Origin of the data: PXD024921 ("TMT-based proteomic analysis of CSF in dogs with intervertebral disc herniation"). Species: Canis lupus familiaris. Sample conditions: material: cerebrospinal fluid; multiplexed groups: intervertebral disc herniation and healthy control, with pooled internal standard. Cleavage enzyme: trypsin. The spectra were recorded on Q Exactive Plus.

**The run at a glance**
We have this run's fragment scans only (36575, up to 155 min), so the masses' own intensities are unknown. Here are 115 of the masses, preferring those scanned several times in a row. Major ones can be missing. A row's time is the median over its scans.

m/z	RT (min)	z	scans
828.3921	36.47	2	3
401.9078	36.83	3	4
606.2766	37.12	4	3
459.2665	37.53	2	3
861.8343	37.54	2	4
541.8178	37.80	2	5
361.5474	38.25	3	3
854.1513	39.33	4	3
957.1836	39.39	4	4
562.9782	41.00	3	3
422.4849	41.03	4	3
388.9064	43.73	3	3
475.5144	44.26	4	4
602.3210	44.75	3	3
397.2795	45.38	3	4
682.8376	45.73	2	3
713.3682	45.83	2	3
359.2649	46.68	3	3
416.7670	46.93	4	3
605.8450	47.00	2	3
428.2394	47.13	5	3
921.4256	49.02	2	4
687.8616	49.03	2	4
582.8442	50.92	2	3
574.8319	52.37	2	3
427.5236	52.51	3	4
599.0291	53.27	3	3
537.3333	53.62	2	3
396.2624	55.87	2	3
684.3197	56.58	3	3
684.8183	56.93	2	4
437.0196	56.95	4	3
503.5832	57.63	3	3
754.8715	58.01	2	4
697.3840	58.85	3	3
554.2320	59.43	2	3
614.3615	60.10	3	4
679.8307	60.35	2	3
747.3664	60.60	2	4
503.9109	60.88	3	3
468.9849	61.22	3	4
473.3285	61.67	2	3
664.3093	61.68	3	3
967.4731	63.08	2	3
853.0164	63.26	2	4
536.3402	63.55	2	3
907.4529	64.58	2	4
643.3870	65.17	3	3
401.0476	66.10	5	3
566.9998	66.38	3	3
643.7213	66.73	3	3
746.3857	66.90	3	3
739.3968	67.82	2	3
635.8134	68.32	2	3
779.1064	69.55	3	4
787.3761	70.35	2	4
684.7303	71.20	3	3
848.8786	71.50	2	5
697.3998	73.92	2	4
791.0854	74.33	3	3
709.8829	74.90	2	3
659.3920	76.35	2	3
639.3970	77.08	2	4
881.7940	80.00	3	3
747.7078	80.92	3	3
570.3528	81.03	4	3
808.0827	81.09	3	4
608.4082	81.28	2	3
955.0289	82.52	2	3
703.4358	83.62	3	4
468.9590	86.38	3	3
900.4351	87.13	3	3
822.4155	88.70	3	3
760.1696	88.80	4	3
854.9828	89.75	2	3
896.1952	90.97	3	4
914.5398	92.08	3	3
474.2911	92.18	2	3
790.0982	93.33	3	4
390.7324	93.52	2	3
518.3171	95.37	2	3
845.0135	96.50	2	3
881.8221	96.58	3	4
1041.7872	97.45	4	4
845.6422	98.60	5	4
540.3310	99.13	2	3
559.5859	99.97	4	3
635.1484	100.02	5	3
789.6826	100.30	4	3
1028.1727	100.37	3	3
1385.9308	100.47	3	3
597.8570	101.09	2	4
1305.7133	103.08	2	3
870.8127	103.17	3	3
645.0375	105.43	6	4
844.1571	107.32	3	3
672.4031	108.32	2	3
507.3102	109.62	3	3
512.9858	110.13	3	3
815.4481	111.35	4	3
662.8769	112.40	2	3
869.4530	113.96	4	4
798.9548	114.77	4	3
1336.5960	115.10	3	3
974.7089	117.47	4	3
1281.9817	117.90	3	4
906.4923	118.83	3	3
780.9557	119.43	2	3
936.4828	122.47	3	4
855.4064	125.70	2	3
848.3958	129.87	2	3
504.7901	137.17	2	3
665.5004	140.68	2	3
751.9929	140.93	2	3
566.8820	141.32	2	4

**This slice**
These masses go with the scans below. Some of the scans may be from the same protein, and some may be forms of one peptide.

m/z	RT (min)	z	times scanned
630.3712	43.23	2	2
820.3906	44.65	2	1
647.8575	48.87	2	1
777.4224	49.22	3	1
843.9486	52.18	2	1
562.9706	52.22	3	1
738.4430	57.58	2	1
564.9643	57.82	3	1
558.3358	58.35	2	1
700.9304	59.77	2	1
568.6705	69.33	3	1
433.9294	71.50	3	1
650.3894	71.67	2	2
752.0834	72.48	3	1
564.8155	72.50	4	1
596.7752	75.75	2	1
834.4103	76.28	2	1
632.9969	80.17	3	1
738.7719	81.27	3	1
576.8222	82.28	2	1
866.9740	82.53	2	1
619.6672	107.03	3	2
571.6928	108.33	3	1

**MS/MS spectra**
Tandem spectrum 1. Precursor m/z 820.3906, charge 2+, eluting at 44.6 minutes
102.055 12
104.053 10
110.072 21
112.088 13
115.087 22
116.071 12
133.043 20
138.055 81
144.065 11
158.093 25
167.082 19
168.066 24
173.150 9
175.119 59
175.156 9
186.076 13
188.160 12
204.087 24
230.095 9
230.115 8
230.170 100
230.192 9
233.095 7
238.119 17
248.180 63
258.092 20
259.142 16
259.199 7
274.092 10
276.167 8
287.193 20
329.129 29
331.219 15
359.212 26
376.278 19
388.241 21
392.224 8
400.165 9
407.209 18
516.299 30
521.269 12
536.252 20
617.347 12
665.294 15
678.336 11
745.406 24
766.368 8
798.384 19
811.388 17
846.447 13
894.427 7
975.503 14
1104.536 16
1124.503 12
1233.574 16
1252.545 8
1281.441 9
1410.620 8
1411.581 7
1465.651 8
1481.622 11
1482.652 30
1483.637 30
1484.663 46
Fragment annotation: y(1) +R 175.119, y(2) +T 276.167, y(3) +M 407.209, y(4) +E 536.252, y(5) +E 665.294, y(9) 1124.503, y(10) +Q 1252.545, b(1) +(tmt)-G 287.193, b(2) +T 388.241, b(3) +Q 516.299, b(4) +T 617.347, b(5) +Q 745.406, b(6) +T 846.447, b(7) +E 975.503, b(8) +E 1104.536, b(9) +E 1233.574, b(11) +MT 1465.651, y(1)-NH3 158.093, y(2)-NH3 259.142, a(1) 259.199, parent-H2O 2+ 811.388, imm. E 102.055, imm. M 104.053, imm. R-NH3 112.088, whole tag 230.170
Likeliest peptide: (tmt)-GTQTQTEEEMTR
Confidence: very strong, 99%

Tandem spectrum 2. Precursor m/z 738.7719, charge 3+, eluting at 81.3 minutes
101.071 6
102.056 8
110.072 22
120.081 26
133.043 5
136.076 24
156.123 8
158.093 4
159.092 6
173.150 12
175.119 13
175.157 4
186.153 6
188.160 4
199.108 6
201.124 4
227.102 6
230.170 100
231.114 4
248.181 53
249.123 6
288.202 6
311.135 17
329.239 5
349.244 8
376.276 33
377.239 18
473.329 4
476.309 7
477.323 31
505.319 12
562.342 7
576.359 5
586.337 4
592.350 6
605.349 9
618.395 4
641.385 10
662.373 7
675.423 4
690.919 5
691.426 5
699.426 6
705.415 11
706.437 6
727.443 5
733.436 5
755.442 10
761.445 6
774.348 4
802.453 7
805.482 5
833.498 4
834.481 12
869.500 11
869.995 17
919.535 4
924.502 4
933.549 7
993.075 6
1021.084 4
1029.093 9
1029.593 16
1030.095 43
Fragment annotation: y(1) +K(tmt) 376.276, y(2) +T 477.323, y(3) +D 592.350, y(5) +EL 834.481, y(6) +V 933.549, y(8) 2+ +YK(tmt) 727.443, y(10) 2+ +GV 805.482, y(11) 2+ +E 869.995, y(12) 2+ +V 919.535, b(1) +(tmt)-F 377.239, b(2) +V 476.309, b(3) +E 605.349, b(4) +G 662.373, b(5) +V 761.445, b(6) +Y 924.502, b(7) 2+ +K(tmt) 641.385, b(8) 2+ +V 690.919, b(9) 2+ +E 755.442, b(11) 2+ +LD 869.500, a(1) 349.244, imm. E 102.056, imm. F 120.081, imm. Y 136.076, whole tag 230.170, b(8) 2+ iso1 691.426
Likeliest peptide: (tmt)-FVEGVYK(tmt)VELDTK(tmt)
Confidence: very strong, 99%

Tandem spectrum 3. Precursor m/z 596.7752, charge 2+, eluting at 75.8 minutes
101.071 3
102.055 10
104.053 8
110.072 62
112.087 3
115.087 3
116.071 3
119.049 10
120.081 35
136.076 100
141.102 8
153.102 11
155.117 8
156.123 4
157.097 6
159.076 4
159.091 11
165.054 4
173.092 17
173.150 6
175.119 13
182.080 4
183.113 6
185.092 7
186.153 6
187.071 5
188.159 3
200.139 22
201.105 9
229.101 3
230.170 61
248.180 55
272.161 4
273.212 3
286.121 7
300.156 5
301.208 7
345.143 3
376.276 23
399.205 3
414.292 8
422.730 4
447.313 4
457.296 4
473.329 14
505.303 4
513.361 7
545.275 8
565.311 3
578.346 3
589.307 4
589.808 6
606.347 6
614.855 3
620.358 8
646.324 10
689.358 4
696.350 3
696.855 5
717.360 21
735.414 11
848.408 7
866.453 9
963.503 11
Fragment annotation: y(1) +Y 182.080, y(2) +Y 345.143, b(1) +(tmt)-A 301.208, b(3) +ED 545.275, b(4) +T 646.324, b(5) +A 717.360, b(6) +M 848.408, a(1) 273.212, imm. E 102.055, imm. M 104.053, imm. Y 136.076, whole tag 230.170
Likeliest peptide: (tmt)-AEDTAMYY
Confidence: moderate, 75%

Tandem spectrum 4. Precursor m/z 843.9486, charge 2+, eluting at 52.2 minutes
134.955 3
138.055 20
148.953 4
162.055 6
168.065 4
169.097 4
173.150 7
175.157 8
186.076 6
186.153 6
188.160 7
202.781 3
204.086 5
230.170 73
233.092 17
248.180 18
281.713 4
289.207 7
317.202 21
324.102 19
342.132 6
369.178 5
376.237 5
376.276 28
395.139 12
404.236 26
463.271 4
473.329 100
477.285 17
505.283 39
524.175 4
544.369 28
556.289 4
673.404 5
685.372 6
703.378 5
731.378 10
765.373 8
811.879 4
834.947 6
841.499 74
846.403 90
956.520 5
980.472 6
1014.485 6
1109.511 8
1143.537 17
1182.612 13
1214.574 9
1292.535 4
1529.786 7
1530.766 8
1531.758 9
Fragment annotation: y(1) +K(tmt) 376.276, y(2) +P 473.329, y(3) +A 544.369, y(4) +E 673.404, y(6) +PA 841.499, y(7) +D 956.520, y(9) +PE 1182.612, b(1) +(tmt)-S 317.202, b(2) +S 404.236, b(3) +T 505.283, b(5) +PE 731.378, b(6) +D 846.403, b(8) +PA 1014.485, b(9) +E 1143.537, b(10) +A 1214.574, a(1) 289.207, a(2) 376.237, a(3) 477.285, a(5) 703.378, parent-H2O 2+ 834.947, internal-PA 169.097, internal-PED 342.132, internal-PAEA 369.178, whole tag 230.170
Likeliest peptide: (tmt)-SSTPEDPAEAPK(tmt)
Confidence: very strong, 99%

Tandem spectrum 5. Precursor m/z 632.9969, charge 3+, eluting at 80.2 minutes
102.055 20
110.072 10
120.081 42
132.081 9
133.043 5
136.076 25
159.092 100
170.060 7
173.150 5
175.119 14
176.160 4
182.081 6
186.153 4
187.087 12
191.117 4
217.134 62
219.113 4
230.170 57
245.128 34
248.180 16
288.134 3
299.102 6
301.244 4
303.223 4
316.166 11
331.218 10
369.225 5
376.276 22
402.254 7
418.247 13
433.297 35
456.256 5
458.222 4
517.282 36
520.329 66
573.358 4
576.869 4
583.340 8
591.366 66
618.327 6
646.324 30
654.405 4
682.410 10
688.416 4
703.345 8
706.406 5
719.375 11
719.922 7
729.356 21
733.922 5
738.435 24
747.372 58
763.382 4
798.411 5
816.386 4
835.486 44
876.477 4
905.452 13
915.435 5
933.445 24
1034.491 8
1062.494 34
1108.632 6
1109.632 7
Fragment annotation: y(1) +K(tmt) 376.276, y(2) +G 433.297, y(3) +S 520.329, y(4) +A 591.366, y(5) +F 738.435, y(6) +P 835.486, y(6) 2+ 418.247, b(1) +(tmt)-T 331.218, b(2) +A 402.254, b(3) +D 517.282, b(4) +E 646.324, b(5) +T 747.372, b(6) +W 933.445, b(7) +E 1062.494, y(4)-H2O 573.358, b(5)-H2O 729.356, b(6)-H2O 915.435, a(1) 303.223, a(4) 618.327, a(5) 719.375, a(6) 905.452, internal-FA-CO 191.117, internal-PF-CO 217.134, internal-FA 219.113, internal-PF 245.128, internal-TW 288.134, internal-PFA 316.166, imm. E 102.055, imm. F 120.081, imm. W 159.092, whole tag 230.170
Likeliest peptide: (tmt)-TADETWEPFASGK(tmt)
Confidence: very strong, 99%

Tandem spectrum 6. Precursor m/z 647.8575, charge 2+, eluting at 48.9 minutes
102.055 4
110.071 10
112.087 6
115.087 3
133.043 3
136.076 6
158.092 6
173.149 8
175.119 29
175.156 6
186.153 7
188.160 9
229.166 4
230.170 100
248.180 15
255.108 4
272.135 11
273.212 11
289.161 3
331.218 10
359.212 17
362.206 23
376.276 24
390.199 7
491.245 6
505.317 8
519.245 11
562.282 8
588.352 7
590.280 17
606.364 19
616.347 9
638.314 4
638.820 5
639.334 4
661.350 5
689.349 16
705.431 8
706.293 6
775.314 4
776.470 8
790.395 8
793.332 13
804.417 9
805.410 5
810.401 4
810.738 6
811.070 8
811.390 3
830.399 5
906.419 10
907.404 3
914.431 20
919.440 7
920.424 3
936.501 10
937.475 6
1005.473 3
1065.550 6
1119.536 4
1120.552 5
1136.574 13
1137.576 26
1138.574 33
Fragment annotation: y(1) +K(tmt) 376.276, y(2) +E 505.317, y(3) +T 606.364, y(4) +V 705.431, y(5) +A 776.470, y(6) +C(cam) 936.501, b(1) +(tmt)-E 359.212, b(2) +C(cam) 519.245, b(3) +A 590.280, b(4) +V 689.349, b(5) +T 790.395, b(6) +E 919.440, y(3)-H2O 588.352, a(1) 331.218, a(2) 491.245, a(3) 562.282, a(4) 661.350, imm. E 102.055, imm. C(cam) 133.043, whole tag 230.170
Likeliest peptide: (tmt)-EC(cam)AVTEK(tmt)
Confidence: very strong, 99%

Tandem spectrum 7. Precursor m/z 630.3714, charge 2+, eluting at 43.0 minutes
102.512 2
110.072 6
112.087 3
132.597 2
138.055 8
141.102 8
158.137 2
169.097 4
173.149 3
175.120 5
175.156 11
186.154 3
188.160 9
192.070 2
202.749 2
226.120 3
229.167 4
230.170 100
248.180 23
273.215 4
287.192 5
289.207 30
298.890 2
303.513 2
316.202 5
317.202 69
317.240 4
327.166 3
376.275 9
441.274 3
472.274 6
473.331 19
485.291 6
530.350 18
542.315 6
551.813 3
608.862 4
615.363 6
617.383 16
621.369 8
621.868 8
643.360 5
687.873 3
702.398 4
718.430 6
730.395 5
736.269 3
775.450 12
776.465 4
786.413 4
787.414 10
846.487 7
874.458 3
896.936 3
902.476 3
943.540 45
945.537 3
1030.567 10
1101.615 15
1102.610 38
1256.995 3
Fragment annotation: y(1) +K(tmt) 376.275, y(2) +P 473.331, y(3) +G 530.350, y(4) +S 617.383, y(5) +T 718.430, y(6) +G 775.450, y(7) +A 846.487, y(8) +P 943.540, y(8) 2+ 472.274, b(1) +(tmt)-S 317.202, b(3) +PA 485.291, b(4) +G 542.315, b(5) +T 643.360, b(6) +S 730.395, b(7) +G 787.414, a(1) 289.207, a(5) 615.363, a(6) 702.398, parent-H2O 2+ 621.369, internal-PA-CO 141.102, internal-PA 169.097, internal-PAG 226.120, internal-PAGT 327.166, whole tag 230.170, parent-H2O 2+ iso1 621.868
Likeliest peptide: (tmt)-SPAGTSGPK(tmt)
Confidence: very strong, 99%

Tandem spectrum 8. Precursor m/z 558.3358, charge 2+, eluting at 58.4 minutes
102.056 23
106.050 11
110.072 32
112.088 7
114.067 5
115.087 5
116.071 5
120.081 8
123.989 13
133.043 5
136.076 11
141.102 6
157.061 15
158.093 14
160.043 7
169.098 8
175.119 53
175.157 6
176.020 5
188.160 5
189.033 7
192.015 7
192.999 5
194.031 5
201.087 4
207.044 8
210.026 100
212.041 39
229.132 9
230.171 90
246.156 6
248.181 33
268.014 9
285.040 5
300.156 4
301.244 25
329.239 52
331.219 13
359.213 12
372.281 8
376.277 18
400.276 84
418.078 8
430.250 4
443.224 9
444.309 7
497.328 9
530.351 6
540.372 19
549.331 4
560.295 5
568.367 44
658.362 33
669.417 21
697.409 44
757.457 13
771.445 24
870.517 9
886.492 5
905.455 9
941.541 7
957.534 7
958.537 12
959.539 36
Fragment annotation: y(1) +R 175.119, y(2) +A 246.156, y(7) 757.457, b(1) +(tmt)-E 359.213, b(2) +A 430.250, b(4) +EV 658.362, b(5) +L 771.445, b(6) +V 870.517, y(1)-NH3 158.093, y(2)-NH3 229.132, a(1) 331.219, parent-H2O 2+ 549.331, imm. E 102.056, imm. R-NH3 112.088, whole tag 230.171
Likeliest peptide: (tmt)-EAEVLVAR
Confidence: weak, 50%
Other contenders: (tmt)-EALDVLAR [very weak, 30%]; (tmt)-VEEALVAR [very weak, 15%]

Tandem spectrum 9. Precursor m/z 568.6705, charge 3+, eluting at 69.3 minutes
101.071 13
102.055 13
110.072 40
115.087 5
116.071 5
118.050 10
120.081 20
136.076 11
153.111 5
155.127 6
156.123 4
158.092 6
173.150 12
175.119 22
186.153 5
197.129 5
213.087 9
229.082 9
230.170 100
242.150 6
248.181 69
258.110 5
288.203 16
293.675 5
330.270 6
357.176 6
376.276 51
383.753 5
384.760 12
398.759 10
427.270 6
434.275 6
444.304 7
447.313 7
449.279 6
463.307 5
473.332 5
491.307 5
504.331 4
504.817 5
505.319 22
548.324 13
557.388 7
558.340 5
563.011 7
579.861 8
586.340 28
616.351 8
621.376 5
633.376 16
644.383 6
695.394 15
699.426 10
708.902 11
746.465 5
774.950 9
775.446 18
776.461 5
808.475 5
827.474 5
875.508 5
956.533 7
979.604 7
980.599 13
Fragment annotation: y(1) +R 175.119, y(2) +I 288.203, b(6) 2+ 579.861, b(7) 2+ +E 644.383, b(8) 2+ +E 708.902, y(1)-NH3 158.092, imm. E 102.055, whole tag 230.170
Likeliest peptide: (tmt)-K(tmt)IESLEEEIR
Confidence: strong, 90%

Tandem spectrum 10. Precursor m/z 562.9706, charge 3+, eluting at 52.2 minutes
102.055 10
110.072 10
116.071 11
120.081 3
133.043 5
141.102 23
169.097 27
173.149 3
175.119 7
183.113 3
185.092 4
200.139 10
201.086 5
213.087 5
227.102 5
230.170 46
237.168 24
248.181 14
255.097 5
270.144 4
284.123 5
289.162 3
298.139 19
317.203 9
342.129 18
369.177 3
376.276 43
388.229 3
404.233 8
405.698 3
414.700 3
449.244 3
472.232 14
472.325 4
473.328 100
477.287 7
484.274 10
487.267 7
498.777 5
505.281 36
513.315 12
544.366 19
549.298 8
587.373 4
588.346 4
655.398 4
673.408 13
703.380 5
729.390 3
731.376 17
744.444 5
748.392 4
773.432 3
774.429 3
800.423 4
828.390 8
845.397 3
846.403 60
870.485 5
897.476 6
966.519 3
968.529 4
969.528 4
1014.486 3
The same neutral mass as scan 4, in a different charge state and at about the same time. The peaks in common include that scan's b(3), b(5), b(6), b(8), y(1), y(2), y(3) and y(4).
Fragment annotation: y(1) +K(tmt) 376.276, y(2) +P 473.328, y(2) 2+ 237.168, y(3) +A 544.366, y(4) +E 673.408, y(5) +A 744.444, b(1) +(tmt)-S 317.203, b(2) +S 404.233, b(3) +T 505.281, b(5) +PE 731.376, b(6) +D 846.403, b(8) +PA 1014.486, y(4)-H2O 655.398, b(3)-H2O 487.267, b(6)-H2O 828.390, a(3) 477.287, a(5) 703.380, internal-PA-CO 141.102, internal-PA 169.097, internal-DP-CO 185.092, internal-AE 201.086, internal-DP 213.087, internal-PE 227.102, internal-DPA 284.123, internal-PAE 298.139, internal-PED 342.129, internal-PAEA 369.177, imm. E 102.055, whole tag 230.170
Likeliest peptide: (tmt)-SSTPEDPAEAPK(tmt)
Confidence: very strong, 99%

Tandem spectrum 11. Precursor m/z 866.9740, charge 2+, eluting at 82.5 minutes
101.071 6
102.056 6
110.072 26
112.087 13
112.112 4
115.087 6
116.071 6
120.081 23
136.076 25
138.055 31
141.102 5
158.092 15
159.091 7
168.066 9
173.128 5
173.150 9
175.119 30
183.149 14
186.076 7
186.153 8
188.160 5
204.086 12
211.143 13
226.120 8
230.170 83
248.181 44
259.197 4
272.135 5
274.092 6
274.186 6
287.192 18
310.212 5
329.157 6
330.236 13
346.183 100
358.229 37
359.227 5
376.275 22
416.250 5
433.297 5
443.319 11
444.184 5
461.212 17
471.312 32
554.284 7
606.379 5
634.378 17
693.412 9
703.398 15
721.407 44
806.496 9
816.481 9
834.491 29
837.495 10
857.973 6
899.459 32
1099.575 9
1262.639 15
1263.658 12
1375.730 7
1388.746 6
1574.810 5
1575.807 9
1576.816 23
Fragment annotation: y(1) +R 175.119, y(4) +GGG 346.183, y(5) +D 461.212, y(9) 899.459, y(11) +SI 1099.575, y(12) +Y 1262.639, y(13) +I 1375.730, b(1) +(tmt)-G 287.192, b(2) +A 358.229, b(3) +I 471.312, b(4) +Y 634.378, b(5) +S 721.407, b(6) +I 834.491, y(1)-NH3 158.092, y(3)-NH3 272.135, y(4)-NH3 329.157, y(5)-NH3 444.184, b(5)-H2O 703.398, b(6)-H2O 816.481, a(1) 259.197, a(2) 330.236, a(3) 443.319, a(4) 606.379, a(5) 693.412, a(6) 806.496, parent-H2O 2+ 857.973, internal-IP-CO 183.149, internal-IP 211.143, internal-PIV 310.212, internal-PIVED 554.284, imm. E 102.056, imm. R-NH3 112.087, imm. Y 136.076, whole tag 230.170
Likeliest peptide: (tmt)-GAIYSIPIVEDGGGR
Confidence: very strong, 99%

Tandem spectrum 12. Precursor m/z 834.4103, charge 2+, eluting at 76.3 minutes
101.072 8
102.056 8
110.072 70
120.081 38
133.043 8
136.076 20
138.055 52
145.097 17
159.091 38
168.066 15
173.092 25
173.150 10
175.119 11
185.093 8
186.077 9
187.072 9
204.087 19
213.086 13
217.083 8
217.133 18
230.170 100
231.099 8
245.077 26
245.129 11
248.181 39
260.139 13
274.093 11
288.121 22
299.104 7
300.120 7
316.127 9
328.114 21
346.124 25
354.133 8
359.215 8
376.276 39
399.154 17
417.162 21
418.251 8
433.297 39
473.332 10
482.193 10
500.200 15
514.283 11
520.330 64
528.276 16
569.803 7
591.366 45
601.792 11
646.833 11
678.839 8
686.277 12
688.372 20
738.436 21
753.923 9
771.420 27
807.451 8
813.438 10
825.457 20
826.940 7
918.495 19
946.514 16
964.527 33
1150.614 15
Compared with scan 5, this peptide measures about 229.16 Da lighter. Shared peaks include scan 5's y(1), y(2), y(3), y(4), y(5) and y(6) 2+. Shifted by that mass: that scan's b(2) to 173.092, b(3) to 288.121, b(4) to 417.162.
Fragment annotation: y(1) +K(tmt) 376.276, y(2) +G 433.297, y(3) +S 520.330, y(4) +A 591.366, y(5) +F 738.436, y(6) 2+ +P 418.251, y(7) +E 964.527, y(8) +W 1150.614, b(2) +TA 173.092, b(3) +D 288.121, b(4) +E 417.162, y(7)-H2O 946.514, b(4)-H2O 399.154, b(5)-H2O 500.200, b(6)-H2O 686.277, a(2) 145.097, internal-DET-H2O 328.114, internal-DET 346.124, imm. E 102.056, imm. F 120.081, imm. W 159.091, whole tag 230.170
Likeliest peptide: TADETWEPFASGK(tmt)
Confidence: very strong, 99%

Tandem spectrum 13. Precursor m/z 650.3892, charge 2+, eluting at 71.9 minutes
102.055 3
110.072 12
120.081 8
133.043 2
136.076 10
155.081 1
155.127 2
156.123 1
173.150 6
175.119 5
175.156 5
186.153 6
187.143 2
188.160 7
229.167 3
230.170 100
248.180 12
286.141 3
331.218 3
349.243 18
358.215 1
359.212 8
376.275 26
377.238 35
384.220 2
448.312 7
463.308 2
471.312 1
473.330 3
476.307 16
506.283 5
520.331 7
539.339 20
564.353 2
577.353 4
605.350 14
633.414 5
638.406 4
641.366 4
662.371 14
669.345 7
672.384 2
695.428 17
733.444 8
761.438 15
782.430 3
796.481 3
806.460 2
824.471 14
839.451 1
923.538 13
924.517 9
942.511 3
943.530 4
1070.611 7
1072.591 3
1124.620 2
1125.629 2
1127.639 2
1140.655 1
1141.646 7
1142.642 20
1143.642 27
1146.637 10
Relative to scan 2, the neutral mass is about 914.53 Da lighter. The peaks in common include scan 2's b(1), b(2), b(3), b(4), b(5) and y(1).
Fragment annotation: y(1) +K(tmt) 376.275, y(2) +Y 539.339, y(3) +V 638.406, y(4) +G 695.428, y(5) +E 824.471, y(6) +V 923.538, b(1) +(tmt)-F 377.238, b(2) +V 476.307, b(3) +E 605.350, b(4) +G 662.371, b(5) +V 761.438, y(5)-H2O 806.460, a(1) 349.243, a(2) 448.312, a(3) 577.353, a(5) 733.444, internal-VEG 286.141, imm. E 102.055, imm. F 120.081, imm. Y 136.076, whole tag 230.170
Likeliest peptide: (tmt)-FVEGVYK(tmt)
Confidence: very strong, 99%

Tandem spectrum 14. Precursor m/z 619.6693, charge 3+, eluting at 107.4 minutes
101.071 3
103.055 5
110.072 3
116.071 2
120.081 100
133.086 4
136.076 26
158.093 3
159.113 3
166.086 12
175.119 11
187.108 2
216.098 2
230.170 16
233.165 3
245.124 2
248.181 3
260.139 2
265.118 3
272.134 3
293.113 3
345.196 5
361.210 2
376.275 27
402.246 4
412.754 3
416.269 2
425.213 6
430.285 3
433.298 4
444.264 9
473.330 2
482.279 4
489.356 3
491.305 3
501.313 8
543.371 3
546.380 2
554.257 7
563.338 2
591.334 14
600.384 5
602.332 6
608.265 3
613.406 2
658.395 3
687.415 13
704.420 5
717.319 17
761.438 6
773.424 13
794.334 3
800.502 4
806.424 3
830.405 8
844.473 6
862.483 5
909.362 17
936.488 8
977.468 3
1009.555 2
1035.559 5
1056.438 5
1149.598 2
Fragment annotation: -
Likeliest peptide: unassigned

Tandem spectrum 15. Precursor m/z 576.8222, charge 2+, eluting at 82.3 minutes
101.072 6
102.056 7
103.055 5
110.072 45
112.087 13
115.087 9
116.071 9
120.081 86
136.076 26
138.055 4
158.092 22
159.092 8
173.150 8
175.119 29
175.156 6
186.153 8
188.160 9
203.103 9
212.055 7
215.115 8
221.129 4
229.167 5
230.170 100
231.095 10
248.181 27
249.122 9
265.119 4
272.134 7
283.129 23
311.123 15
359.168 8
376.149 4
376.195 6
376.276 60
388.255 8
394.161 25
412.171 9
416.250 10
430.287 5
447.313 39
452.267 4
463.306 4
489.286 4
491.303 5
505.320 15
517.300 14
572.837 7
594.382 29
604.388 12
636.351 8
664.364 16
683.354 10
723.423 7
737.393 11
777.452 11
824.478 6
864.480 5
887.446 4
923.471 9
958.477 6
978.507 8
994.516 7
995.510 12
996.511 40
Fragment annotation: y(1) +R 175.119, y(4) +SGG 376.195, y(5) +L 489.286, y(6) +F 636.351, y(7) +T 737.393, b(1) +(tmt)-W 416.250, b(2) +T 517.300, b(3) +F 664.364, b(4) +L 777.452, b(5) +S 864.480, b(7) +GG 978.507, y(1)-NH3 158.092, y(2)-NH3 215.115, y(3)-NH3 272.134, y(4)-NH3 359.168, a(1) 388.255, imm. R-NH3 112.087, imm. F 120.081, imm. W 159.092, whole tag 230.170
Likeliest peptide: (tmt)-WTFLSGGR
Confidence: very strong, 99%

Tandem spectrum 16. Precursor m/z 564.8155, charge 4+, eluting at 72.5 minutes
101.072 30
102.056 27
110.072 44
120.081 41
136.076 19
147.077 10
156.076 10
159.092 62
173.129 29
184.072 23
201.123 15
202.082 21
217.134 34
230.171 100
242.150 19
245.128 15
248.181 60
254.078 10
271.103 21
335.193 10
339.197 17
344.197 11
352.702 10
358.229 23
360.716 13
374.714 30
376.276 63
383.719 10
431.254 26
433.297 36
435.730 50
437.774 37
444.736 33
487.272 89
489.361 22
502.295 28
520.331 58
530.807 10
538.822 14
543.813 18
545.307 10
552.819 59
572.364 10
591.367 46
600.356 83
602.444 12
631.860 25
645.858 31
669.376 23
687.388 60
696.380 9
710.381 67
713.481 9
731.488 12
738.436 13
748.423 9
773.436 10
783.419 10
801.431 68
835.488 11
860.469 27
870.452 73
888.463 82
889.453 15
Fragment annotation: y(1) +K(tmt) 376.276, y(2) +G 433.297, y(3) +S 520.331, y(4) +A 591.367, y(5) +F 738.436, y(6) +P 835.488, b(4) 2+ 437.774, b(5) 2+ +E 502.295, b(6) 2+ +T 552.819, b(7) 2+ +W 645.858, b(8) 2+ +E 710.381, y(5)-H2O 2+ 360.716, b(6)-H2O 2+ 543.813, imm. E 102.056, imm. F 120.081, imm. W 159.092, whole tag 230.171
Likeliest peptide: (tmt)-K(tmt)TADETWEPFASGK(tmt) as its M+2 isotope
Confidence: very strong, 99%

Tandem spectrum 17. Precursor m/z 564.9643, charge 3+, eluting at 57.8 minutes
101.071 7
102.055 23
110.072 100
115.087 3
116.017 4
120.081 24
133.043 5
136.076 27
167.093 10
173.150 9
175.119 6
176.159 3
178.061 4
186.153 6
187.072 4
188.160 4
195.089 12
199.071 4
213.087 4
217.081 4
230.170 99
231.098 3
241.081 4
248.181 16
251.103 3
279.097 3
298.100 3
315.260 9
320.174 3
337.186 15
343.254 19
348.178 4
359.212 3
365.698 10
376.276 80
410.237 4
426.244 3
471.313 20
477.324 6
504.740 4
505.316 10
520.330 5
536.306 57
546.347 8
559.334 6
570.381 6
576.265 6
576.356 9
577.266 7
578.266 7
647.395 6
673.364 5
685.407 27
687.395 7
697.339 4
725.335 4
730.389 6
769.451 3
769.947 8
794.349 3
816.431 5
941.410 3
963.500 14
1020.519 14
Fragment annotation: y(1) +K(tmt) 376.276, y(2) +C(cam) 536.306, y(3) +H 673.364, y(3) 2+ 337.186, y(4) +G 730.389, y(4) 2+ 365.698, y(6) 2+ +YD 504.740, b(1) +(tmt)-I 343.254, b(2) +Q 471.313, b(3) +V 570.381, b(4) +D 685.407, b(6) +YD 963.500, b(7) +G 1020.519, a(1) 315.260, internal-GH-CO 167.093, internal-GH 195.089, internal-DY-CO 251.103, internal-DY 279.097, imm. Q 101.071, imm. H 110.072, imm. C(cam) 133.043, imm. Y 136.076, whole tag 230.170
Likeliest peptide: (tmt)-IQVDYDGHC(cam)K(tmt)
Confidence: very strong, 99%

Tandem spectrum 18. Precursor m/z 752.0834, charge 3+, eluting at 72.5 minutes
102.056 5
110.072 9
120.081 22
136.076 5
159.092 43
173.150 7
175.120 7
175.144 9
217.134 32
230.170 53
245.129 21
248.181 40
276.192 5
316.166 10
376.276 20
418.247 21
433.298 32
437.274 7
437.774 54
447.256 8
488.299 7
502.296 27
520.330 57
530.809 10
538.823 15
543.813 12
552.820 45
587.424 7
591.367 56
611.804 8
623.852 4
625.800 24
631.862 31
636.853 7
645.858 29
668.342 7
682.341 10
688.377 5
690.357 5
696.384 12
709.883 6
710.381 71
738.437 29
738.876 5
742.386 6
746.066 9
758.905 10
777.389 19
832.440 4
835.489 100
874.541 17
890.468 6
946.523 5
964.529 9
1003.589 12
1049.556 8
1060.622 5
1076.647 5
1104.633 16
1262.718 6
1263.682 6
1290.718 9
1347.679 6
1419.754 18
Compared with scan 5, the neutral mass is about 357.26 Da heavier. Shared peaks include that scan's y(1), y(2), y(3), y(4), y(5), y(6) and y(6) 2+. Moved by the same mass: scan 5's b(3) to 874.541 (b(4) here), b(4) to 1003.589 (b(5) here), b(5) to 1104.633 (b(6) here), b(6) to 1290.718 (b(7) here), b(7) to 1419.754 (b(8) here).
Fragment annotation: y(1) +K(tmt) 376.276, y(2) +G 433.298, y(3) +S 520.330, y(4) +A 591.367, y(5) +F 738.437, y(6) +P 835.489, y(6) 2+ 418.247, y(7) +E 964.529, b(1) +(tmt)-K(tmt) 587.424, b(4) +TAD 874.541, b(4) 2+ 437.774, b(5) +E 1003.589, b(5) 2+ 502.296, b(6) +T 1104.633, b(6) 2+ 552.820, b(7) +W 1290.718, b(7) 2+ 645.858, b(8) +E 1419.754, b(8) 2+ 710.381, b(9) 2+ +P 758.905, b(10) 2+ +F 832.440, y(7)-H2O 946.523, y(10)-NH3 2+ 682.341, b(6)-H2O 2+ 543.813, b(7)-H2O 2+ 636.853, a(7) 1262.718, internal-PF-CO 217.134, internal-PF 245.129, internal-PFA 316.166, imm. E 102.056, imm. F 120.081, imm. W 159.092, whole tag 230.170
Likeliest peptide: (tmt)-K(tmt)TADETWEPFASGK(tmt)
Confidence: very strong, 99%

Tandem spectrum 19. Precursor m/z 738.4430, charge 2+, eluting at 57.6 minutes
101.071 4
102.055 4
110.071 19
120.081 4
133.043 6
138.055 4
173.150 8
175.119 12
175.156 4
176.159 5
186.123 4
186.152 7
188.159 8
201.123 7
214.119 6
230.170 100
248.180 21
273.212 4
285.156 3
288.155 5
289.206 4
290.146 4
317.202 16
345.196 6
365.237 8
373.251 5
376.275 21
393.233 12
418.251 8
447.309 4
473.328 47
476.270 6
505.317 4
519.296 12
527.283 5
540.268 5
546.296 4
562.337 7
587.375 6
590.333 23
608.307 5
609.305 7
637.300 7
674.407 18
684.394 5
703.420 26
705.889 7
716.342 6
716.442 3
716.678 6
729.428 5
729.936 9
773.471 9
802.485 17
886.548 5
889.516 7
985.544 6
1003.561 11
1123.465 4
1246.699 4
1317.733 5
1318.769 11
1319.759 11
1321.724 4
Fragment annotation: y(1) +K(tmt) 376.275, y(2) +P 473.328, y(3) +N 587.375, y(4) +S 674.407, y(5) +V 773.471, y(6) +L 886.548, b(1) +(tmt)-S 317.202, b(2) +T 418.251, b(3) +T 519.296, b(4) +A 590.333, b(5) +L 703.420, b(6) +V 802.485, b(7) +S 889.516, b(8) +N 1003.561, b(8)-H2O 985.544, a(1) 289.206, a(4) 562.337, parent-NH3 2+ 729.936, whole tag 230.170
Likeliest peptide: (tmt)-STTALVSNPK(tmt)
Confidence: very strong, 99%

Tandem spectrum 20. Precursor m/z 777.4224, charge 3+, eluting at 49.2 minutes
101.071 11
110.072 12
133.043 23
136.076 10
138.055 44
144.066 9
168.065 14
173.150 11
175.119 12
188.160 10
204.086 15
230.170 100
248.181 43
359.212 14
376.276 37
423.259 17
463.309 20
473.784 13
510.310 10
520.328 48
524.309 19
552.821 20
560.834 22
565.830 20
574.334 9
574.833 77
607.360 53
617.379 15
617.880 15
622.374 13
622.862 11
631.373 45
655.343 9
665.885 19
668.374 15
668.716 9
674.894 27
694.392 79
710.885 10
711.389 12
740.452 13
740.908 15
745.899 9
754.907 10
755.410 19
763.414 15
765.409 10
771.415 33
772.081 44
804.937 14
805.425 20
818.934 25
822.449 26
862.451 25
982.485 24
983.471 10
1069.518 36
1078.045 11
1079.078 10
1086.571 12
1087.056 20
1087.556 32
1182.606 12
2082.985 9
Fragment annotation: y(1) +K(tmt) 376.276, y(2) +S 463.309, y(3) +G 520.328, y(4) +S 607.360, y(5) +S 694.392, y(6) +Q 822.449, y(7) +C(cam) 982.485, y(8) +S 1069.518, y(9) +L 1182.606, b(1) +(tmt)-E 359.212, b(3) 2+ +K(tmt)E 423.259, b(4) 2+ +T 473.784, b(5) 2+ +T 524.309, b(6) 2+ +T 574.833, b(7) 2+ +L 631.373, b(8) 2+ +S 674.894, b(9) 2+ +C(cam) 754.907, b(10) 2+ +Q 818.934, b(11) 2+ +S 862.451, y(6)-NH3 805.425, b(6)-H2O 2+ 565.830, b(7)-H2O 2+ 622.374, b(7)-NH3 2+ 622.862, b(8)-H2O 2+ 665.885, b(9)-H2O 2+ 745.899, parent-H2O 3+ 771.415, imm. Q 101.071, imm. C(cam) 133.043, whole tag 230.170, b(9) 2+ iso1 755.410
Likeliest peptide: (tmt)-EK(tmt)ETTTLSC(cam)QSSGSK(tmt)
Confidence: very strong, 99%

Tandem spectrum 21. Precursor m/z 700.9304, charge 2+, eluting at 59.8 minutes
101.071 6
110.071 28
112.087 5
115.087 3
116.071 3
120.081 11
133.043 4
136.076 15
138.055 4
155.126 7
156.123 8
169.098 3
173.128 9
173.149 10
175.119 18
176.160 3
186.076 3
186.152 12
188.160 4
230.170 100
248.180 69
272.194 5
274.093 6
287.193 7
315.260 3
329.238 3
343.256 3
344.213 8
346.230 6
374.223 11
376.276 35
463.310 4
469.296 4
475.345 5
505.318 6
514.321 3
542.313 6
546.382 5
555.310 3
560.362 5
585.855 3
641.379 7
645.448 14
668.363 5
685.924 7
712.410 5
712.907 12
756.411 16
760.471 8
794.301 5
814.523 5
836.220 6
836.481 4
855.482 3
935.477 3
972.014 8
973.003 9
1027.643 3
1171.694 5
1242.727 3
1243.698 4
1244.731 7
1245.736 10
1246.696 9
Fragment annotation: y(1) +K(tmt) 376.276, y(2) +V 475.345, y(3) +A 546.382, y(4) +V 645.448, y(5) +N(deam) 760.471, y(8) +PAV 1027.643, y(8) 2+ 514.321, b(1) +(tmt)-G 287.193, b(2) +S 374.223, b(4) +PA 542.313, b(5) +V 641.379, b(6) +N(deam) 756.411, b(7) +V 855.482, a(2) 346.230, whole tag 230.170
Likeliest peptide: (tmt)-GSPAVN(deam)VAVK(tmt)
Confidence: very strong, 99%

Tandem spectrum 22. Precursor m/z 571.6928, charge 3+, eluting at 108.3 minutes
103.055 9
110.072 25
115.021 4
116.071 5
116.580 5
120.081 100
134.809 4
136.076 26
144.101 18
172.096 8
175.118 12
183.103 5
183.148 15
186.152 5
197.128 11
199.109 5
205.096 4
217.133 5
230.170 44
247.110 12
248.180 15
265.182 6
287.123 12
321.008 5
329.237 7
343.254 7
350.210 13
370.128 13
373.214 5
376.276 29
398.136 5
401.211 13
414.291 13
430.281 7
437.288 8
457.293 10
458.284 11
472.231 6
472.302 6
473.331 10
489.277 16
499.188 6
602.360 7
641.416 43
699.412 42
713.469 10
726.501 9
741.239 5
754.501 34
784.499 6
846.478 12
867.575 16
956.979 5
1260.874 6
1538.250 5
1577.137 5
Fragment annotation: y(1) +R 175.118, y(4) +SNL 489.277, y(5) +I 602.360, y(6) +P 699.412, y(6) 2+ 350.210, y(7) +F 846.478, b(1) +(tmt)-I 343.254, b(2) +A 414.291, b(5) +LGG 641.416, b(6) +L 754.501, a(6) 726.501, imm. F 120.081, whole tag 230.170
Likeliest peptide: (tmt)-IALGGLLFPISNLR
Confidence: very strong, 99%

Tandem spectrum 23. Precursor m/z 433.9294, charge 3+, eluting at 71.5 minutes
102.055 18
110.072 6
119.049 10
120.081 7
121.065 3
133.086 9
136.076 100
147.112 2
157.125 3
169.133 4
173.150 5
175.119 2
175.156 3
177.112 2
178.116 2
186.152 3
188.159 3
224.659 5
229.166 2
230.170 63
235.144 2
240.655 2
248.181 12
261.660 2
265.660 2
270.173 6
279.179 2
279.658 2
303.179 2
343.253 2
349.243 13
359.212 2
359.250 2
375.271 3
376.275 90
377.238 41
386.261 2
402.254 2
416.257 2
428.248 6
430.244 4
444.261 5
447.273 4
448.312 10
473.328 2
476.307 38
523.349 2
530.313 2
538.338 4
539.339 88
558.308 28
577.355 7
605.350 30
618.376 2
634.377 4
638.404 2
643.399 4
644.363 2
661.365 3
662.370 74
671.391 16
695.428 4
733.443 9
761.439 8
The same neutral mass as scan 13, at another charge and at about the same time. The peaks in common include that scan's b(2), b(3), b(4), b(5), y(1), y(2), y(3) and y(4).
Fragment annotation: y(1) +K(tmt) 376.275, y(2) +Y 539.339, y(2) 2+ 270.173, y(3) +V 638.404, y(4) +G 695.428, b(1) +(tmt)-F 377.238, b(2) +V 476.307, b(3) +E 605.350, b(4) +G 662.370, b(5) +V 761.439, y(1)-NH3 359.250, y(2)-NH3 2+ 261.660, b(4)-H2O 644.363, a(1) 349.243, a(2) 448.312, a(3) 577.355, a(4) 634.377, a(5) 733.443, parent-NH3 3+ 428.248, imm. E 102.055, imm. F 120.081, imm. Y 136.076, whole tag 230.170
Likeliest peptide: (tmt)-FVEGVYK(tmt)
Confidence: very strong, 99%

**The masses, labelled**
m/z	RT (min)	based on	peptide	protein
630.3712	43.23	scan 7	(tmt)-SPAGTSGPK(tmt)	TTR
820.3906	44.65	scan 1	(tmt)-GTQTQTEEEMTR	FSTL1
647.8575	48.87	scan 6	(tmt)-EC(cam)AVTEK(tmt)	FSTL1
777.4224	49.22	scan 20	(tmt)-EK(tmt)ETTTLSC(cam)QSSGSK(tmt)	CADM3
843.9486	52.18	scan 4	(tmt)-SSTPEDPAEAPK(tmt)	BCAN
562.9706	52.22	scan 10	(tmt)-SSTPEDPAEAPK(tmt)	BCAN
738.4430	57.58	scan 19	(tmt)-STTALVSNPK(tmt)	TTR
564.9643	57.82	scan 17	(tmt)-IQVDYDGHC(cam)K(tmt)	FSTL1
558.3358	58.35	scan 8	(tmt)-EAEVLVAR (uncertain)	BCAN, if the peptide is right
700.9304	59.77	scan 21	(tmt)-GSPAVN(deam)VAVK(tmt)	TTR
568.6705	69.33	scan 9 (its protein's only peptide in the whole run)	(tmt)-K(tmt)IESLEEEIR	GFAP (rests on one peptide)
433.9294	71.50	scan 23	(tmt)-FVEGVYK(tmt)	TTR
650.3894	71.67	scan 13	(tmt)-FVEGVYK(tmt)	TTR
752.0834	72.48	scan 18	(tmt)-K(tmt)TADETWEPFASGK(tmt)	TTR
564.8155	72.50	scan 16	(tmt)-K(tmt)TADETWEPFASGK(tmt) as its M+2 isotope	TTR
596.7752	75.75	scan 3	(tmt)-AEDTAMYY (uncertain)	Ig-like domain-containing protein (A0A8C0Q4C9), if the peptide is right
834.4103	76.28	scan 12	TADETWEPFASGK(tmt)	TTR
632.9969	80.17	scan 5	(tmt)-TADETWEPFASGK(tmt)	TTR
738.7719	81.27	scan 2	(tmt)-FVEGVYK(tmt)VELDTK(tmt)	TTR
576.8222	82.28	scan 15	(tmt)-WTFLSGGR	BCAN
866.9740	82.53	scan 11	(tmt)-GAIYSIPIVEDGGGR	BCAN
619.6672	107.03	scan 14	not assigned	-
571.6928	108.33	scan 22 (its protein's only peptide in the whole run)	(tmt)-IALGGLLFPISNLR	SHBG (rests on one peptide)

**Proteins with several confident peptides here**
- Scans 1, 6 and 17: 3 peptides of Follistatin-related protein 1 (FSTL1, A0A8C0RGH3). These scans cover residues 280-286, 329-338 and 513-524 of its 547 residues.
- Scans 2, 5, 7, 12, 13, 16, 18, 19, 21 and 23: 7 peptides of Transthyretin (TTR, A0A8C0YWX6). These scans cover residues 21-29, 42-51, 55-68, 84-96 and 137-146 of its 147 residues.
- Scans 4, 10, 11 and 15: 3 peptides of Brevican core protein (BCAN, A0A8C0T5U2). These scans cover residues 87-94 and 411-437 of its 923 residues. Scan 8 may belong here too.